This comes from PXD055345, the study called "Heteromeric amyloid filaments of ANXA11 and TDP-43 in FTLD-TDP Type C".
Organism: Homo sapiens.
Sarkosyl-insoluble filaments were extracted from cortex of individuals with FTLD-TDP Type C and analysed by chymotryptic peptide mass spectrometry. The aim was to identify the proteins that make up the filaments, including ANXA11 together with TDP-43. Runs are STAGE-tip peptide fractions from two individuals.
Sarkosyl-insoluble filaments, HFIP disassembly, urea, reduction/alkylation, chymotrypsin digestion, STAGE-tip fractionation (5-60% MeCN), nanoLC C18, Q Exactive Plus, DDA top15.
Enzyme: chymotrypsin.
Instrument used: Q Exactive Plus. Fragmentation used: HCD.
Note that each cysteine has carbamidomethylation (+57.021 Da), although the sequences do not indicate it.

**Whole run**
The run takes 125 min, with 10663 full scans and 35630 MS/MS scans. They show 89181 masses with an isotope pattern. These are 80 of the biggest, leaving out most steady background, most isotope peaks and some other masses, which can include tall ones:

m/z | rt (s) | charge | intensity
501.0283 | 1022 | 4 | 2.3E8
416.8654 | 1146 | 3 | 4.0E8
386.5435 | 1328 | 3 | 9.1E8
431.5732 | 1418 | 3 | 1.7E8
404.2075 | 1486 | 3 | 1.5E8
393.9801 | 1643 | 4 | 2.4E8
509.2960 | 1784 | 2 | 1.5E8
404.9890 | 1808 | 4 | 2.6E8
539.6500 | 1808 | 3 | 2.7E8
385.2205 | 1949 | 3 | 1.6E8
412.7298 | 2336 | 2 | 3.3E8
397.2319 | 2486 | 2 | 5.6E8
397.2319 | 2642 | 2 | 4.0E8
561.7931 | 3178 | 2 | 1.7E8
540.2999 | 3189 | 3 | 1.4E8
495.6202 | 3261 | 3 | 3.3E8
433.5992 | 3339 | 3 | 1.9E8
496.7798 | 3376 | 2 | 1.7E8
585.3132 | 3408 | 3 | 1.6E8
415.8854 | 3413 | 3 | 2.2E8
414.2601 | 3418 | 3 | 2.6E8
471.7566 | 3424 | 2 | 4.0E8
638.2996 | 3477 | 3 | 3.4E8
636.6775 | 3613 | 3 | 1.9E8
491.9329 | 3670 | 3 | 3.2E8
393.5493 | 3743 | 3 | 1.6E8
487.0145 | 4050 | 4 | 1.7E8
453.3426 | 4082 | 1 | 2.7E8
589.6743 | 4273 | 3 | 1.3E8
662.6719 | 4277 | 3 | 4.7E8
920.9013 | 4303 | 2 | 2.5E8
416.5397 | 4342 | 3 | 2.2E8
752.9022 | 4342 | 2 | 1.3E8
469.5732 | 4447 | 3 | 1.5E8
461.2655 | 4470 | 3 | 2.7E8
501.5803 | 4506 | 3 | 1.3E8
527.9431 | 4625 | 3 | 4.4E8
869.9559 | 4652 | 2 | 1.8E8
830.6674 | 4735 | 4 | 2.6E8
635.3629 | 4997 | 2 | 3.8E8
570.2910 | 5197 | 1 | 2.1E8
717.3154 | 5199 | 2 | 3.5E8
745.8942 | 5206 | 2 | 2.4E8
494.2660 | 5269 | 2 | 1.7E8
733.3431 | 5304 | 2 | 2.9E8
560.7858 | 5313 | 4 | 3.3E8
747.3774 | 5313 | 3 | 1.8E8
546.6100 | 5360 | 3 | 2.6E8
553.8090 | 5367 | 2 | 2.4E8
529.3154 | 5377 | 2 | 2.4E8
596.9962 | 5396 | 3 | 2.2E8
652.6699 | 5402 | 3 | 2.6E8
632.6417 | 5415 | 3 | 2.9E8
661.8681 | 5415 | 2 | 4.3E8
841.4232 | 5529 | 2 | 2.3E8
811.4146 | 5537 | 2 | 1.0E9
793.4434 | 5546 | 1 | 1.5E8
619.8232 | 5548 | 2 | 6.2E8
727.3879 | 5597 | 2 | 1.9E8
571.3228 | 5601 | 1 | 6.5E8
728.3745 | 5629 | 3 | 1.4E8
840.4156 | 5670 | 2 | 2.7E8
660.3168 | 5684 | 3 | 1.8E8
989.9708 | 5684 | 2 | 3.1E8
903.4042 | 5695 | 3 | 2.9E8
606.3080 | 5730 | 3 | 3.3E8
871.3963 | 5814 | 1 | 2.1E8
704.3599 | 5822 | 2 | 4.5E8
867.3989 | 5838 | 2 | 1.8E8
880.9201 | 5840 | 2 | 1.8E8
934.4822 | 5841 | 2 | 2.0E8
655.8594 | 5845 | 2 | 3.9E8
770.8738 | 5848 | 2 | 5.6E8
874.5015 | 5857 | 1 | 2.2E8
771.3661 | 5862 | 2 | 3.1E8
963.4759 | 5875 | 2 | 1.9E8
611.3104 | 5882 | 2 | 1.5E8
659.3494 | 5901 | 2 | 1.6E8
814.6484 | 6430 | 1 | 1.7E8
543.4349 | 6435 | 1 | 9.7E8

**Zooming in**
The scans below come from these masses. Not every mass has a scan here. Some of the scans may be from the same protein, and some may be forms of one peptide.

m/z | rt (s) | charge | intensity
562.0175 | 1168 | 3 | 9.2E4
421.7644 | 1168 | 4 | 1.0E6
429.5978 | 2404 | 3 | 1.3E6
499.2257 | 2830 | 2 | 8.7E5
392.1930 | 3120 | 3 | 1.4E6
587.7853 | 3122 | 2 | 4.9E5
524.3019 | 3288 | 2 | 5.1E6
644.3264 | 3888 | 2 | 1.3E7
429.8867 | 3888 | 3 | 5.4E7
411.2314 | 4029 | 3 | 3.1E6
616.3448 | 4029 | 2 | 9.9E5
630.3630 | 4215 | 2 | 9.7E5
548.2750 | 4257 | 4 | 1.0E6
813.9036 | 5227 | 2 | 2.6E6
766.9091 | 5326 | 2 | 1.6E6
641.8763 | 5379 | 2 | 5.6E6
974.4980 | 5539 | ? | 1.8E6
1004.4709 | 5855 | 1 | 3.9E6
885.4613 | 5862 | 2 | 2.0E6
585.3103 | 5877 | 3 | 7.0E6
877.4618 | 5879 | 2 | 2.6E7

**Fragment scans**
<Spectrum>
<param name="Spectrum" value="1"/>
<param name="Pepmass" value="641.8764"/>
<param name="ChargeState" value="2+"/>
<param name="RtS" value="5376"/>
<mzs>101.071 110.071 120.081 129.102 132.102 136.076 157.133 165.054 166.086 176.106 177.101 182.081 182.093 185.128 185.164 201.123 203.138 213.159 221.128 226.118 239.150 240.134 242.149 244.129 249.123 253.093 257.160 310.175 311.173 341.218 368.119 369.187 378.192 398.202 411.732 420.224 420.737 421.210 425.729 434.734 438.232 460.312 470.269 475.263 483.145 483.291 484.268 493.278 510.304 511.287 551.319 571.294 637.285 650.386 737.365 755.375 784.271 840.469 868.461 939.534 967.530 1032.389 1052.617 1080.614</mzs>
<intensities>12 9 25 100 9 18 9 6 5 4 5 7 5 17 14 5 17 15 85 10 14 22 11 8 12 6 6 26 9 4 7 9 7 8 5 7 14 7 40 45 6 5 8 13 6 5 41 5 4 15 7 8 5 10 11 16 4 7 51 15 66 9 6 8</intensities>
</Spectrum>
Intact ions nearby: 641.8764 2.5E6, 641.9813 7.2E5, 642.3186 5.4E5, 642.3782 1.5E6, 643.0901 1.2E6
Annotation:
y1 +L: 132.10
y2 +A: 203.14
b5: 571.29
b7 +PS: 755.38
b7²⁺: 378.19
b8 +I: 868.46
b8²⁺: 434.73
b9 +V: 967.53
b10 +I: 1080.61
y2-H2O: 185.13
b7-H2O: 737.37
b7-H2O²⁺: 369.19
b8-H2O²⁺: 425.73
b9-H2O²⁺: 475.26
a1: 101.07
a8: 840.47
a9: 939.53
a10: 1052.62
Putative peptide: QRQASPSIVIAL
Confidence in the match: secure
Also possible: none
Source protein: Ras-related protein Rab-5B (RAB5B, P61020)

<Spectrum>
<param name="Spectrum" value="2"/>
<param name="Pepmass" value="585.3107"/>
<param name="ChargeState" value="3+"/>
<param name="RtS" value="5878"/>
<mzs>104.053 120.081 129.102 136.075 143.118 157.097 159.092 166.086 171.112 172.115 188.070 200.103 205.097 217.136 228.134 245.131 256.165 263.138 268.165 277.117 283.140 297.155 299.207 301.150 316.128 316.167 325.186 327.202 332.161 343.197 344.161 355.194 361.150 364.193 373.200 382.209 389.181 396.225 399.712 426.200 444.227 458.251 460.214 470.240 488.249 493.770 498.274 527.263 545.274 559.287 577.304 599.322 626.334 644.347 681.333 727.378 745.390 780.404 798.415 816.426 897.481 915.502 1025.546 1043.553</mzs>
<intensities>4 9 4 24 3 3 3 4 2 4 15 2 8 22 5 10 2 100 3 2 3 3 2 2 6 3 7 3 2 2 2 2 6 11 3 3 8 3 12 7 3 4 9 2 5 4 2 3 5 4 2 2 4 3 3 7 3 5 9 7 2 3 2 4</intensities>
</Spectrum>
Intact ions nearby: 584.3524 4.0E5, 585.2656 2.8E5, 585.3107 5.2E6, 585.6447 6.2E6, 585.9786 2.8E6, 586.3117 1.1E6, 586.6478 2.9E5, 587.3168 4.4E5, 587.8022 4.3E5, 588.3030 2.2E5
Annotation:
y1 +F: 166.09
y2 +P: 263.14
y3 +Y: 426.20
b2 +MI: 245.13
b3 +A: 316.17
b4 +Q: 444.23
b5 +T: 545.27
b6 +V: 644.35
b7 +T: 745.39
b8 +A: 816.43
b9 +V: 915.50
b11 +AG: 1043.55
b5-H2O: 527.26
b6-H2O: 626.33
b7-H2O: 727.38
b8-H2O: 798.42
b9-H2O: 897.48
b11-H2O: 1025.55
a2: 217.14
internal GV-CO: 129.10
internal AV-CO: 143.12
internal GV: 157.10
internal AV: 171.11
internal AQ: 200.10
internal VAG: 228.13
internal GVV: 256.17
internal AQT-H2O: 283.14
internal AQT: 301.15
internal VAGV: 327.20
internal TAVA: 343.20
immonium M: 104.05
immonium F: 120.08
immonium Y: 136.08
Putative peptide: MIAQTVTAVAGVVSYPF
Confidence in the match: secure
Also possible: none
Source protein: ADP/ATP translocase 3 (SLC25A6, P12236)

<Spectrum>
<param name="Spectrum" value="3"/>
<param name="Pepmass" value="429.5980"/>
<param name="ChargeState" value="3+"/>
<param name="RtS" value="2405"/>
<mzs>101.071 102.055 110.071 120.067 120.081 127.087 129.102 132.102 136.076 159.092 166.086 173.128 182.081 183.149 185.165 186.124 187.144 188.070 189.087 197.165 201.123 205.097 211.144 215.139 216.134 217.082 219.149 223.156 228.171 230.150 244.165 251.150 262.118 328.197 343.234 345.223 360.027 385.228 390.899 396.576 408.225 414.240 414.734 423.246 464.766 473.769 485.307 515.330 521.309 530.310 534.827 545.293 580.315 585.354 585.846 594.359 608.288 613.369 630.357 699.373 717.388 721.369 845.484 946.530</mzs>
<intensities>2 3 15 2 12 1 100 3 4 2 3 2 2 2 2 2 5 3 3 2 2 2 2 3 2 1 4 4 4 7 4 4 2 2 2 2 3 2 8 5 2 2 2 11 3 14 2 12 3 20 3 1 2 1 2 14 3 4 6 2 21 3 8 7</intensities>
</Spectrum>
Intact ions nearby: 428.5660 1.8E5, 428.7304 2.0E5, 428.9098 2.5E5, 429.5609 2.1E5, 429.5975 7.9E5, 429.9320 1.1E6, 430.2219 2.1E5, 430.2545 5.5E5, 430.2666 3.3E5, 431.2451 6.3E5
Annotation:
y1 +L: 132.10
y3 +RG: 345.22
y5 +GI: 515.33
y6 +D: 630.36
y7 +S: 717.39
y8 +K: 845.48
y8²⁺: 423.25
y9 +T: 946.53
y9²⁺: 473.77
y10²⁺ +I: 530.31
y11²⁺ +K: 594.36
y11³⁺: 396.58
b2 +VK: 228.17
y3-NH3: 328.20
y7-H2O: 699.37
y8-H2O²⁺: 414.24
y8-NH3²⁺: 414.73
y9-H2O²⁺: 464.77
y10-H2O²⁺: 521.31
y11-H2O²⁺: 585.35
y11-NH3²⁺: 585.85
b2-NH3: 211.14
internal KIT: 343.23
Putative peptide: VKITKSDGIRGL
Confidence in the match: secure
Also possible: none
Source protein: ADP/ATP translocase 3 (SLC25A6, P12236)

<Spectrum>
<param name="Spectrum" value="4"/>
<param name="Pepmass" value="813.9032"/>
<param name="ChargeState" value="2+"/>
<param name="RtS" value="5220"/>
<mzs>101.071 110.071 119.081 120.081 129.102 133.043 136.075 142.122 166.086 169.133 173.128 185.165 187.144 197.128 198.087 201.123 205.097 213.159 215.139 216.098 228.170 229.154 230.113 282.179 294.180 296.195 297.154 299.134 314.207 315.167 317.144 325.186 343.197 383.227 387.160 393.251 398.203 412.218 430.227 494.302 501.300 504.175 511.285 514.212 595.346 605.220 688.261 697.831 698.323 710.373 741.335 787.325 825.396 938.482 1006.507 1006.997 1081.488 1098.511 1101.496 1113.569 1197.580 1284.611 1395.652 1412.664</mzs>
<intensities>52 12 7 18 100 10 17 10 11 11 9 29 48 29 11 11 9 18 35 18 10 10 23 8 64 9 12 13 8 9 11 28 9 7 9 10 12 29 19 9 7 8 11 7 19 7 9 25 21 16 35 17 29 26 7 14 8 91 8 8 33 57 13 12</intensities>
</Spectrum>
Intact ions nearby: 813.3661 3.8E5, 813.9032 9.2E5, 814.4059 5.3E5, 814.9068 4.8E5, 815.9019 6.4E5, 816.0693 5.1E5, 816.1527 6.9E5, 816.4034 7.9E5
Annotation:
y1 +F: 166.09
y2 +K: 294.18
y3 +V: 393.25
y4 +T: 494.30
y5 +T: 595.35
y6 +D: 710.37
y7 +D: 825.40
y8 +L: 938.48
y9 +C: 1098.51
y10 +V: 1197.58
y11 +S: 1284.61
y12 +Q: 1412.66
b2 +LT: 215.14
b3 +Q: 343.20
b4 +S: 430.23
y9-NH3: 1081.49
y12-NH3: 1395.65
y12-H2O²⁺: 697.83
y12-NH3²⁺: 698.32
b2-H2O: 197.13
b3-H2O: 325.19
b4-H2O: 412.22
b5-H2O: 511.29
a2: 187.14
internal TV-CO: 173.13
internal QS-H2O: 198.09
internal TV: 201.12
internal QS: 216.10
internal VK: 228.17
internal TQ: 230.11
internal QSV-H2O: 297.15
internal TQS-H2O: 299.13
internal QSV: 315.17
internal TQS: 317.14
internal CLDD: 504.18
immonium Q: 101.07
immonium F: 120.08
immonium C(cam): 133.04
Putative peptide: LTQSVCLDDTTVKF
Confidence in the match: secure
Also possible: none
Source protein: Ras-related protein Rab-5B (RAB5B, P61020)

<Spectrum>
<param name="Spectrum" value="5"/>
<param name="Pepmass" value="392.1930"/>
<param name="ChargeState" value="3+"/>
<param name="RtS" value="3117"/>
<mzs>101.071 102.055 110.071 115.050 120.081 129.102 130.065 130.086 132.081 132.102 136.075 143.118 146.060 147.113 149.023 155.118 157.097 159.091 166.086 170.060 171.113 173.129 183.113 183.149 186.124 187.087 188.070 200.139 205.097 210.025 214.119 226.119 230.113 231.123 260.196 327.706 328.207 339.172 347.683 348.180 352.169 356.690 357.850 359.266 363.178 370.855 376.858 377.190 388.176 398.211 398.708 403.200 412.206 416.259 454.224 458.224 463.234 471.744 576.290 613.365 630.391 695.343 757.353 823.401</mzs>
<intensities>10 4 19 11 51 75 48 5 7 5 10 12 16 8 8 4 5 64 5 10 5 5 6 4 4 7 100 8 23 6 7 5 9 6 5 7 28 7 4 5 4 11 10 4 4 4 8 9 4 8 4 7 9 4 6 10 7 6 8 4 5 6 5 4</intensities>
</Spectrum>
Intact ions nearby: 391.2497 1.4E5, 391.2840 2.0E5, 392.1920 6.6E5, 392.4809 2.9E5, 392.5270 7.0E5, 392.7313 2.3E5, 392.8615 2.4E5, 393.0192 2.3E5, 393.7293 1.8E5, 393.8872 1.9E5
Annotation:
y1 +W: 205.10
y2 +F: 352.17
b2 +GG: 115.05
b3 +V: 214.12
b7: 695.34
b7²⁺: 348.18
b8 +Q: 823.40
b8²⁺: 412.21
y1-H2O: 187.09
b6-H2O: 576.29
b7-H2O²⁺: 339.17
b8-H2O²⁺: 403.20
a3: 186.12
immonium Q: 101.07
immonium H: 110.07
immonium F: 120.08
immonium W: 159.09
Putative peptide: GGVDKHTQFW
Confidence in the match: secure
Also possible: none
Source protein: ADP/ATP translocase 3 (SLC25A6, P12236)

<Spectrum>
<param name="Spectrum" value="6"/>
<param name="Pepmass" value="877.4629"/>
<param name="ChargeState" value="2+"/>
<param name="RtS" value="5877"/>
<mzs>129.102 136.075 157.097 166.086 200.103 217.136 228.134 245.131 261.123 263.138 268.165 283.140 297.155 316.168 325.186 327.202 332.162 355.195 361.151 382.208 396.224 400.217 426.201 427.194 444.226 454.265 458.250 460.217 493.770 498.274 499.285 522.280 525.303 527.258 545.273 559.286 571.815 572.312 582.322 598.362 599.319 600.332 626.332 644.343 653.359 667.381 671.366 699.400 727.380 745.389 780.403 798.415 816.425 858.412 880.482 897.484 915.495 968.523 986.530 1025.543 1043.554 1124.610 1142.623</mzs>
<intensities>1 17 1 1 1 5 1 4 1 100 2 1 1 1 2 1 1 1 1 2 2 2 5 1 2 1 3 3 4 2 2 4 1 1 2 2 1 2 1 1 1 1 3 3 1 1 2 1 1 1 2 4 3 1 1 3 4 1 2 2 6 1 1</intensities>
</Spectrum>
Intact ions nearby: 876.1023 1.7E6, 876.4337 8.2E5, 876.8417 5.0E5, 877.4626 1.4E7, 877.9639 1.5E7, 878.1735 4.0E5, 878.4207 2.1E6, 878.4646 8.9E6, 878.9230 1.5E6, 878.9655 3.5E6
The same neutral mass as scan 2, at another charge and at about the same time. The peaks in common include scan 2's b6, b7, b8, b9, b11, y1, y2 and y3.
Annotation:
y1 +F: 166.09
y2 +P: 263.14
y3 +Y: 426.20
b2 +MI: 245.13
b3 +A: 316.17
b4 +Q: 444.23
b5 +T: 545.27
b6 +V: 644.34
b7 +T: 745.39
b8 +A: 816.43
b9 +V: 915.50
b10 +A: 986.53
b11 +G: 1043.55
b12 +V: 1142.62
b5-H2O: 527.26
b6-H2O: 626.33
b7-H2O: 727.38
b8-H2O: 798.42
b9-H2O: 897.48
b10-H2O: 968.52
b11-H2O: 1025.54
b12-H2O: 1124.61
a2: 217.14
internal GV-CO: 129.10
internal GV: 157.10
internal AQ: 200.10
internal VAG: 228.13
internal YP: 261.12
internal VAGV: 327.20
internal AQTV: 400.22
immonium Y: 136.08
Putative peptide: MIAQTVTAVAGVVSYPF
Confidence in the match: secure
Also possible: none
Source protein: ADP/ATP translocase 3 (SLC25A6, P12236)

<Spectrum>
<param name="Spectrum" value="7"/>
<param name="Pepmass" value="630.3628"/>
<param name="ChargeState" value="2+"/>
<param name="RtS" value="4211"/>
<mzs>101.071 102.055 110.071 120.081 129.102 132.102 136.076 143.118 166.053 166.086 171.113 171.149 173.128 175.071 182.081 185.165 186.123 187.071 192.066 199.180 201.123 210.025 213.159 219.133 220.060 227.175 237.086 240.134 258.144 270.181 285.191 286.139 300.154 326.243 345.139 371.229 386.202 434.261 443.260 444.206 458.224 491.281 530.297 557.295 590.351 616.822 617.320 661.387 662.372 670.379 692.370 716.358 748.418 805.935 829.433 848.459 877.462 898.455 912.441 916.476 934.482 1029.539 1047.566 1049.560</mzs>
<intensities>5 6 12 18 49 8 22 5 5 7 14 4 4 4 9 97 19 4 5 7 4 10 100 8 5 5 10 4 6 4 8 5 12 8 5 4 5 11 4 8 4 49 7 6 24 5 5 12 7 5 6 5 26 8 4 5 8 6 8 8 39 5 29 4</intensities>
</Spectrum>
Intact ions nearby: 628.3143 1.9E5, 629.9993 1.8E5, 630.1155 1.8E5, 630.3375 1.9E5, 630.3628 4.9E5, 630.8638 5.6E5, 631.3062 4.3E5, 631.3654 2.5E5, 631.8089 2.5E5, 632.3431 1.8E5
Annotation:
y1 +L: 132.10
y2 +S: 219.13
y4 +KS: 434.26
y5 +G: 491.28
y6 +V: 590.35
y7 +A: 661.39
y8 +S: 748.42
y9 +E: 877.46
y10 +G: 934.48
y11 +L: 1047.57
b2 +VL: 213.16
b3 +L: 326.24
b7: 670.38
y2-H2O: 201.12
y10-H2O: 916.48
a2: 185.17
internal LG-CO: 143.12
internal LG: 171.11
internal SS: 175.07
internal GK: 186.12
internal GE: 187.07
internal LL-CO: 199.18
internal LL: 227.18
internal SAV-H2O: 240.13
internal SAV: 258.14
internal VGK: 285.19
internal LGE: 300.15
internal GESA: 345.14
immonium E: 102.06
Putative peptide: VLLGESAVGKSSL
Confidence in the match: secure
Also possible: none
Source protein: Ras-related protein Rab-5B (RAB5B, P61020) (or a close relative)

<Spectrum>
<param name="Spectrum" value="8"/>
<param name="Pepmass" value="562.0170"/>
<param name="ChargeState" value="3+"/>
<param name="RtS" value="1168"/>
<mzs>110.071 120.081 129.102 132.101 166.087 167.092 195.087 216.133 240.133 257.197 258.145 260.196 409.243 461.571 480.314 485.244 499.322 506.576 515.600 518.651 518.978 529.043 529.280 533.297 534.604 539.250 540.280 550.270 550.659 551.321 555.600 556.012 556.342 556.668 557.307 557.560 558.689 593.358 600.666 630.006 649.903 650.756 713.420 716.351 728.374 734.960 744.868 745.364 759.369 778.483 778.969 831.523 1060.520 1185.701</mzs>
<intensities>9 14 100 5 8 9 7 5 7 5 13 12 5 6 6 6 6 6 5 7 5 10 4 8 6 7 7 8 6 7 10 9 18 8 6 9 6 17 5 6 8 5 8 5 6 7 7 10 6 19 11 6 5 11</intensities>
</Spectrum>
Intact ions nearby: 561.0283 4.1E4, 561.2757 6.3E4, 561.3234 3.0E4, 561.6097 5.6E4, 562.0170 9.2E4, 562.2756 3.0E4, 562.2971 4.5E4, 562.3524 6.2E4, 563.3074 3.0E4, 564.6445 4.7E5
Annotation:
y1 +L: 132.10
y2 +K: 260.20
y7: 831.52
y8²⁺ +K: 480.31
y10 +PE: 1185.70
y10²⁺: 593.36
y11²⁺ +I: 649.90
y13²⁺ +AV: 734.96
b2 +KS: 216.13
b5 +AVI: 499.32
parent-H2O³⁺: 556.01
parent-NH3³⁺: 556.34
internal SAV-H2O: 240.13
internal SAV: 258.15
Putative peptide: KSAVIPEKKDTVKKL
Confidence in the match: secure
Also possible: none
Source protein: STAM-binding protein (STAMBP, O95630)

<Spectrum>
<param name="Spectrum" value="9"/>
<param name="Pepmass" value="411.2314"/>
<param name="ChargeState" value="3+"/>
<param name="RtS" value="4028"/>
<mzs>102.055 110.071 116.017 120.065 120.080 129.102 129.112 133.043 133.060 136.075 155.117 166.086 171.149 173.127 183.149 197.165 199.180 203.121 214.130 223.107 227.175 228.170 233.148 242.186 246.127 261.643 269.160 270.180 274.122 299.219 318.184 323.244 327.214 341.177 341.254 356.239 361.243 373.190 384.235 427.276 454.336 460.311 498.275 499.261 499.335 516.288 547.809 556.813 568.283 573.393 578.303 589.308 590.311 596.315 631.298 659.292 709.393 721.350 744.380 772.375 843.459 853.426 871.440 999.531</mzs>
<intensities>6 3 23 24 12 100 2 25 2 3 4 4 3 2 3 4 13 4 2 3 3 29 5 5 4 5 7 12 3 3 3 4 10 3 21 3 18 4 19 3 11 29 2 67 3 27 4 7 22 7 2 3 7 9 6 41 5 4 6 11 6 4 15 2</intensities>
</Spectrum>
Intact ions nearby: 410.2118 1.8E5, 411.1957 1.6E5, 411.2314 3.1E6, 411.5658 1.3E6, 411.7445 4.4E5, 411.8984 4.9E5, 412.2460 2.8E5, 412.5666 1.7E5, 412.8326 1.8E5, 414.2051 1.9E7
Annotation:
y1 +T: 120.07
y2 +I: 233.15
y3 +K: 361.24
y4 +V: 460.31
y5 +L: 573.39
b2 +RG: 214.13
b3 +L: 327.21
b4 +G: 384.24
b5 +D: 499.26
b6 +C: 659.29
b7 +L: 772.38
b8 +V: 871.44
b9 +K: 999.53
b10²⁺ +I: 556.81
y1-H2O: 102.06
b8-H2O: 853.43
b10-H2O²⁺: 547.81
a1: 129.11
a3: 299.22
a4: 356.24
a6: 631.30
a7: 744.38
internal LVK: 341.25
internal CLV: 373.19
internal LVKI: 454.34
immonium C(cam): 133.04
Putative peptide: RGLGDCLVKIT
Confidence in the match: secure
Also possible: none
Source protein: ADP/ATP translocase 3 (SLC25A6, P12236)

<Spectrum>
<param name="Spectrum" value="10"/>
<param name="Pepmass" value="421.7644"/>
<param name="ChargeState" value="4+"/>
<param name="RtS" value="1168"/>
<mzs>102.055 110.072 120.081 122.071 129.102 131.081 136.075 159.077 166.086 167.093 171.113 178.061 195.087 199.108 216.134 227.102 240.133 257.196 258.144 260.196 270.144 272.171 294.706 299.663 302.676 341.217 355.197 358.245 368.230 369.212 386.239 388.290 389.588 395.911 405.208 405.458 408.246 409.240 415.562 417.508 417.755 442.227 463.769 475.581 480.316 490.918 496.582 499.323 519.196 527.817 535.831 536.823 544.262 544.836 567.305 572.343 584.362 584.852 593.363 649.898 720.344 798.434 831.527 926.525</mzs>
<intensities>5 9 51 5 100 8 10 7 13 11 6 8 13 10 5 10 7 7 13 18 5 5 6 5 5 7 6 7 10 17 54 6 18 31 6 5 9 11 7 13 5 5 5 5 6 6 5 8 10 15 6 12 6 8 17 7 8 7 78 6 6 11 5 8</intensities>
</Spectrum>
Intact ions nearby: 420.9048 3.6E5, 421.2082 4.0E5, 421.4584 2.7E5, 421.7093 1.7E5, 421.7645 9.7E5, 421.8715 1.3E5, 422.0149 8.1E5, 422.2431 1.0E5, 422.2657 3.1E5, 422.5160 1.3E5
Same neutral mass as scan 8, in a different charge state and at about the same time. Recurring here: scan 8's b2, b5, y2, y7, y8²⁺, y10²⁺ and y11²⁺.
Annotation:
y2 +KL: 260.20
y3 +K: 388.29
y5²⁺ +TV: 294.71
y7 +KD: 831.53
y8²⁺ +K: 480.32
y9²⁺ +E: 544.84
y10²⁺ +P: 593.36
y10³⁺: 395.91
y11²⁺ +I: 649.90
b2 +KS: 216.13
b4 +AV: 386.24
b5 +I: 499.32
y9-H2O²⁺: 535.83
y10-H2O²⁺: 584.36
y10-NH3²⁺: 584.85
b2-NH3: 199.11
b3-NH3: 270.14
b4-H2O: 368.23
b4-NH3: 369.21
a4: 358.25
parent-NH3⁴⁺: 417.51
internal SAV-H2O: 240.13
internal SAV: 258.14
internal PEK: 355.20
immonium E: 102.06
Putative peptide: KSAVIPEKKDTVKKL
Confidence in the match: secure
Also possible: none
Source protein: STAM-binding protein (STAMBP, O95630)

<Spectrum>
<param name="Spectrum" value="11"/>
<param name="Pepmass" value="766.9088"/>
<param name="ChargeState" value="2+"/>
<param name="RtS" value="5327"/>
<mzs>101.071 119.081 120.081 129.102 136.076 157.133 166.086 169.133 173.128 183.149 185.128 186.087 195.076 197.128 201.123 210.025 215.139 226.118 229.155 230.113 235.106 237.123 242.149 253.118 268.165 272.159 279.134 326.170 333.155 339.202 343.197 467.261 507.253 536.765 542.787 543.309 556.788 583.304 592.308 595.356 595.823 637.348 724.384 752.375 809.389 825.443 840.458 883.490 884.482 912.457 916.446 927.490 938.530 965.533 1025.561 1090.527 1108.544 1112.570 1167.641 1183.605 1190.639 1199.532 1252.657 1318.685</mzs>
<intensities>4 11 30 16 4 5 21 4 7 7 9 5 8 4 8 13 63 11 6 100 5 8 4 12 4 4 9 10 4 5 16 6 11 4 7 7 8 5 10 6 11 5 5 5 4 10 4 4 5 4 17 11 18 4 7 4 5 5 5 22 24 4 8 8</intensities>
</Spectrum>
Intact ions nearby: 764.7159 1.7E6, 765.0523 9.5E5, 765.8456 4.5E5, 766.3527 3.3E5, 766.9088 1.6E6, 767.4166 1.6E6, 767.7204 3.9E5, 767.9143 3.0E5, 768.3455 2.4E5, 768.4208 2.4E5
Annotation:
y1 +F: 166.09
y2 +A: 237.12
b2 +SL: 201.12
b3 +A: 272.16
b4 +A: 343.20
b9: 916.45
b10²⁺ +P: 507.25
b11 +V: 1112.57
b11²⁺: 556.79
b12 +A: 1183.61
b12²⁺: 592.31
b12-H2O²⁺: 583.30
a2: 173.13
internal PVA: 268.17
immonium F: 120.08
Putative peptide: SLAATRSNDPVAIAF
Confidence in the match: secure
Also possible: none
Source protein: Tropomodulin-2 (TMOD2, Q9NZR1)

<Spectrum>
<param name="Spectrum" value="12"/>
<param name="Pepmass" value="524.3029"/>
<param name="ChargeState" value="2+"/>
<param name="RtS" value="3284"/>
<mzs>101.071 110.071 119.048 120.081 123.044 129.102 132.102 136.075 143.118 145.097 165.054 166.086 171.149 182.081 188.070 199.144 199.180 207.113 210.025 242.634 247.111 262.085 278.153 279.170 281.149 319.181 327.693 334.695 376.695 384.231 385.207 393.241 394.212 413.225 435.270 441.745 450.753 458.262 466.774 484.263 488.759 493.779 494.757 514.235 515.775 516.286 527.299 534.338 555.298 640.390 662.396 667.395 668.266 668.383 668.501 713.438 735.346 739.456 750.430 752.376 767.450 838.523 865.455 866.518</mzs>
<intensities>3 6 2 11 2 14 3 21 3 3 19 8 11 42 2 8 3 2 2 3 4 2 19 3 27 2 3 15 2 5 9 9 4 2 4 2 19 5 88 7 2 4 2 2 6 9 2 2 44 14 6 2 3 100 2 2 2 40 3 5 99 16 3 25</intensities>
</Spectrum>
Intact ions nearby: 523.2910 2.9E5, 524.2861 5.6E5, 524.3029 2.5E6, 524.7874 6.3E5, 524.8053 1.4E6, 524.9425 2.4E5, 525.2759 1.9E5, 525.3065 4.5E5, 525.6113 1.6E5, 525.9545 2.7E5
Annotation:
y1 +Y: 182.08
y2 +V: 281.15
b4: 413.23
b5 +A: 484.26
b5²⁺: 242.63
b6 +A: 555.30
b6²⁺: 278.15
b7 +I: 668.38
b7²⁺: 334.70
b8 +V: 767.45
b8²⁺: 384.23
b9 +V: 866.52
b8-NH3: 750.43
a7: 640.39
a8: 739.46
a9: 838.52
internal VV-CO: 171.15
internal VV: 199.14
immonium Q: 101.07
immonium Y: 136.08
Putative peptide: RGAQAAIVVY
Confidence in the match: probable
Also possible: none
Source protein: Ras-related protein Rab-5B (RAB5B, P61020) (or a close relative)

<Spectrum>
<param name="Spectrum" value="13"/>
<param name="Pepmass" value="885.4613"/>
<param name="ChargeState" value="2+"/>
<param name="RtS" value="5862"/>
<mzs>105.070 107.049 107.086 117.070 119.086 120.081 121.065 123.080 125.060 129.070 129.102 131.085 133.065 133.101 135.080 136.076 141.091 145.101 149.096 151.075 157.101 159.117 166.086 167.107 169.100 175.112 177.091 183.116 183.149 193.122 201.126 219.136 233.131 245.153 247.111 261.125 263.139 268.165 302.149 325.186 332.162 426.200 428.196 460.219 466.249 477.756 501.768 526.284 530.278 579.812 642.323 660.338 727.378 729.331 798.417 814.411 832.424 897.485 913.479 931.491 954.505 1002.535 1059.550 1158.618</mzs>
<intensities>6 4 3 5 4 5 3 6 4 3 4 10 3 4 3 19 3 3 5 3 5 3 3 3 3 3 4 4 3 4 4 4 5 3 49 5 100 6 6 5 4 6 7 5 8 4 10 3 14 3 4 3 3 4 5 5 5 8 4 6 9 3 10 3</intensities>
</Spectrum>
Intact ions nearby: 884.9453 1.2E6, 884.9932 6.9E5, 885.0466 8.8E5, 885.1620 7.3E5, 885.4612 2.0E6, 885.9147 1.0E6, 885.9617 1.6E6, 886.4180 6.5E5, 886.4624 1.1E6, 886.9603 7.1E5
Relative to scan 6, this peptide measures about 16.00 Da heavier. Shared peaks include that scan's y1, y2 and y3. Moved by the same mass: that scan's b2 to 261.13, b3 to 332.16, b4 to 460.22, b6 to 660.34, b8 to 832.42.
Annotation:
y1 +F: 166.09
y2 +P: 263.14
y3 +Y: 426.20
b2 +M(+15.99)I: 261.13
b3 +A: 332.16
b4 +Q: 460.22
b6 +TV: 660.34
b8 +TA: 832.42
b9 +V: 931.49
b10 +A: 1002.54
b11 +G: 1059.55
b12 +V: 1158.62
b3-CH4SO: 268.17
b6-H2O: 642.32
b8-H2O: 814.41
b9-H2O: 913.48
a2: 233.13
immonium F: 120.08
immonium Y: 136.08
Putative peptide: M(+15.99)IAQTVTAVAGVVSYPF
Confidence in the match: secure
Also possible: none
Source protein: ADP/ATP translocase 3 (SLC25A6, P12236)

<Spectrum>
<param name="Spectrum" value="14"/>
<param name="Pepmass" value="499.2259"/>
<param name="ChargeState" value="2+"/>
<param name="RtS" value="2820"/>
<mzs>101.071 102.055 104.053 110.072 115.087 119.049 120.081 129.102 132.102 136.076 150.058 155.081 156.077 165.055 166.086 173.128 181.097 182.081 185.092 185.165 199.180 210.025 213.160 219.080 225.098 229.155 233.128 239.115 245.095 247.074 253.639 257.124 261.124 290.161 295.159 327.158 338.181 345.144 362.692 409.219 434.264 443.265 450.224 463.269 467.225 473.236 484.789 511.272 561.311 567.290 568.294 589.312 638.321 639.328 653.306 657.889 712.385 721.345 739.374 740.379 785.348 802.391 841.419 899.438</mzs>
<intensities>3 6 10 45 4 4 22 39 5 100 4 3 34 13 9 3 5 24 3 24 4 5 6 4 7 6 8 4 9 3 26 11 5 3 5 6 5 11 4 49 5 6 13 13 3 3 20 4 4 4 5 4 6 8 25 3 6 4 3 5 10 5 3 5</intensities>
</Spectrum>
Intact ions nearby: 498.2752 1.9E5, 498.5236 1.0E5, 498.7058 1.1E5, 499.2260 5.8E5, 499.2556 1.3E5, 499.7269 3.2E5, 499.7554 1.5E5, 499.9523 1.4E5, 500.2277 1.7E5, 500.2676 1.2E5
Annotation:
y1 +Y: 182.08
y2 +Y: 345.14
b2 +HS: 225.10
b3 +L: 338.18
b4 +A: 409.22
b5²⁺ +P: 253.64
b6 +M(+15.99): 653.31
b6²⁺: 327.16
b6-CH4SO: 589.31
parent-CH4SO²⁺: 467.23
internal PM(+15.99): 245.10
immonium M: 104.05
immonium H: 110.07
immonium Y: 136.08
Putative peptide: HSLAPM(+15.99)YY
Confidence in the match: secure
Also possible: none
Source protein: Ras-related protein Rab-5B (RAB5B, P61020) (or a close relative)

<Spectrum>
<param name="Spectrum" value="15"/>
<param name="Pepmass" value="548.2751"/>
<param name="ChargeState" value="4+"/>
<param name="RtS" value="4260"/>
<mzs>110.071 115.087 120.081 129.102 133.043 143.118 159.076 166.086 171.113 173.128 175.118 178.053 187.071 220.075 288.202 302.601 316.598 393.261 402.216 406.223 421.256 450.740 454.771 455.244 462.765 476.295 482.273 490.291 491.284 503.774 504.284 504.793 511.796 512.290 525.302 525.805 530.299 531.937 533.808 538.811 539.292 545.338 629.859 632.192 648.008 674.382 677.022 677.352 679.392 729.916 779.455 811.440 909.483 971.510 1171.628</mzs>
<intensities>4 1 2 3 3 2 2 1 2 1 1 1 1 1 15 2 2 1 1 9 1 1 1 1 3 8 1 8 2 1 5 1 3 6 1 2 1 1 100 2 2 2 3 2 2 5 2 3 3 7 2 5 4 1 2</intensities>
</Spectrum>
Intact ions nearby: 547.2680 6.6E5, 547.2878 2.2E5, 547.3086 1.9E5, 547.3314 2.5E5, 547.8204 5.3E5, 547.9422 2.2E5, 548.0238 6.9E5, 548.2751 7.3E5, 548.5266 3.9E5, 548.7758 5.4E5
Annotation:
y1 +R: 175.12
y2 +L: 288.20
y11²⁺: 629.86
y12²⁺ +V: 679.39
y13²⁺ +T: 729.92
y14²⁺ +V: 779.46
y17²⁺ +CSH: 971.51
y17³⁺: 648.01
y18³⁺ +S: 677.02
b5: 632.19
b5²⁺: 316.60
a1: 133.04
a2: 220.08
immonium H: 110.07
y18³⁺ isotope: 677.35
Putative peptide: CSCSHVTVVDRAVTITDLR with an M+1 precursor
Confidence in the match: secure
Also possible: none
Source protein: STAM-binding protein (STAMBP, O95630)

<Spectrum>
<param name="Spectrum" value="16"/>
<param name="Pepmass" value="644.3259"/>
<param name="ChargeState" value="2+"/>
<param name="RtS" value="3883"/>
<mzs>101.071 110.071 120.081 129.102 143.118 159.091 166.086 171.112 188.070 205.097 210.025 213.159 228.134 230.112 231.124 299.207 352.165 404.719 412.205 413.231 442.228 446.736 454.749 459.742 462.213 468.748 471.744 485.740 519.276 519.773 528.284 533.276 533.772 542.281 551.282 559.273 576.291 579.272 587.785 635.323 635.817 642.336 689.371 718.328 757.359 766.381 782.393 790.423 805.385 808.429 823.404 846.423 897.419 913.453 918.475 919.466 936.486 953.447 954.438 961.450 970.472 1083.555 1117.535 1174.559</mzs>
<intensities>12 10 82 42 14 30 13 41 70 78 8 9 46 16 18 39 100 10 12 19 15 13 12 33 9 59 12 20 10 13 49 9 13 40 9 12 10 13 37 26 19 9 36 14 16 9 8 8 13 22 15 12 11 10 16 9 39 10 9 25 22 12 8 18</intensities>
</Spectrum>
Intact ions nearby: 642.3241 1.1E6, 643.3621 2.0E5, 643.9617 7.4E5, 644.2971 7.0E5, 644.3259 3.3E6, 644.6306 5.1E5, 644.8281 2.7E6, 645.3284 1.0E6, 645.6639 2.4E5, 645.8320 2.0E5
Relative to scan 5, this peptide measures about 113.08 Da heavier. The peaks in common include scan 5's y1 and y2. Moved by the same mass, divided by the ion's charge: scan 5's b2 to 228.13 (b3 here), b7 to 808.43 (b8 here), b7²⁺ to 404.72 (b8²⁺ here), b8 to 936.49 (b9 here), b8²⁺ to 468.75 (b9²⁺ here).
Annotation:
y1 +W: 205.10
y2 +F: 352.17
y5 +HTQ: 718.33
y6 +K: 846.42
y7 +D: 961.45
y9 +GV: 1117.54
y9²⁺: 559.27
y10 +G: 1174.56
y10²⁺: 587.79
b2 +LG: 171.11
b3 +G: 228.13
b5 +VD: 442.23
b8 +KHT: 808.43
b8²⁺: 404.72
b9 +Q: 936.49
b9²⁺: 468.75
b10 +F: 1083.56
b10²⁺: 542.28
y3-H2O: 462.21
y10-NH3²⁺: 579.27
b7-H2O: 689.37
b8-H2O: 790.42
b9-H2O: 918.48
b9-NH3: 919.47
b9-H2O²⁺: 459.74
b10-H2O²⁺: 533.28
b10-NH3²⁺: 533.77
a2: 143.12
parent-H2O²⁺: 635.32
parent-NH3²⁺: 635.82
internal TQ: 230.11
immonium Q: 101.07
immonium H: 110.07
immonium F: 120.08
immonium W: 159.09
Putative peptide: LGGVDKHTQFW
Confidence in the match: secure
Also possible: none
Source protein: ADP/ATP translocase 3 (SLC25A6, P12236)

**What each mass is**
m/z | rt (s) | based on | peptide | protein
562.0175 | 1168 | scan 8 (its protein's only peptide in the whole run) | KSAVIPEKKDTVKKL | STAMBP (rests on one peptide)
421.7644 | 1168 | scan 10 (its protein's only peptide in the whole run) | KSAVIPEKKDTVKKL | STAMBP (rests on one peptide)
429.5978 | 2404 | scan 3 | VKITKSDGIRGL | SLC25A6
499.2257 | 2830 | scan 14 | HSLAPM(+15.99)YY | RAB5B (or a close relative)
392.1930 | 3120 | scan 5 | GGVDKHTQFW | SLC25A6
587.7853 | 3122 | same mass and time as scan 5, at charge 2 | GGVDKHTQFW | SLC25A6
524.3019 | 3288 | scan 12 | RGAQAAIVVY | RAB5B (or a close relative)
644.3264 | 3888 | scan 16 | LGGVDKHTQFW | SLC25A6
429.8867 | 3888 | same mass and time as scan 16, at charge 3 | LGGVDKHTQFW | SLC25A6
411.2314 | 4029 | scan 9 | RGLGDCLVKIT | SLC25A6
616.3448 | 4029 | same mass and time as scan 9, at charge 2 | RGLGDCLVKIT | SLC25A6
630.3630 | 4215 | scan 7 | VLLGESAVGKSSL | RAB5B (or a close relative)
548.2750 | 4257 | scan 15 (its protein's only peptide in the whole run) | CSCSHVTVVDRAVTITDLR with an M+1 precursor | STAMBP (rests on one peptide)
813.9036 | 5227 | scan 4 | LTQSVCLDDTTVKF | RAB5B
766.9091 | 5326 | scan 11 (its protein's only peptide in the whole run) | SLAATRSNDPVAIAF | TMOD2 (rests on one peptide)
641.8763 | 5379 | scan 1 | QRQASPSIVIAL | RAB5B
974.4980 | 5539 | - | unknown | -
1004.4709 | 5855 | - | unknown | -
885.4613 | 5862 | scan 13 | M(+15.99)IAQTVTAVAGVVSYPF | SLC25A6
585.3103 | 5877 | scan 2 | MIAQTVTAVAGVVSYPF | SLC25A6
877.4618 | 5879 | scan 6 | MIAQTVTAVAGVVSYPF | SLC25A6

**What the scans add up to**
- Scans 1, 4, 7, 12 and 14: 5 peptides of Ras-related protein Rab-5B (RAB5B, P61020). These scans cover residues 24-36, 58-71, 83-100 and 119-130 of its 215 residues. 3 of the peptides could also come from a close relative.
- Scans 2, 3, 5, 6, 9, 13 and 16: 5 peptides of ADP/ATP translocase 3 (SLC25A6, P12236). These scans cover residues 100-110, 155-173 and 215-231 of its 298 residues.
- Scans 8, 10 and 15: 2 peptides of STAM-binding protein (STAMBP, O95630). These scans cover residues 81-95 and 406-424 of its 424 residues.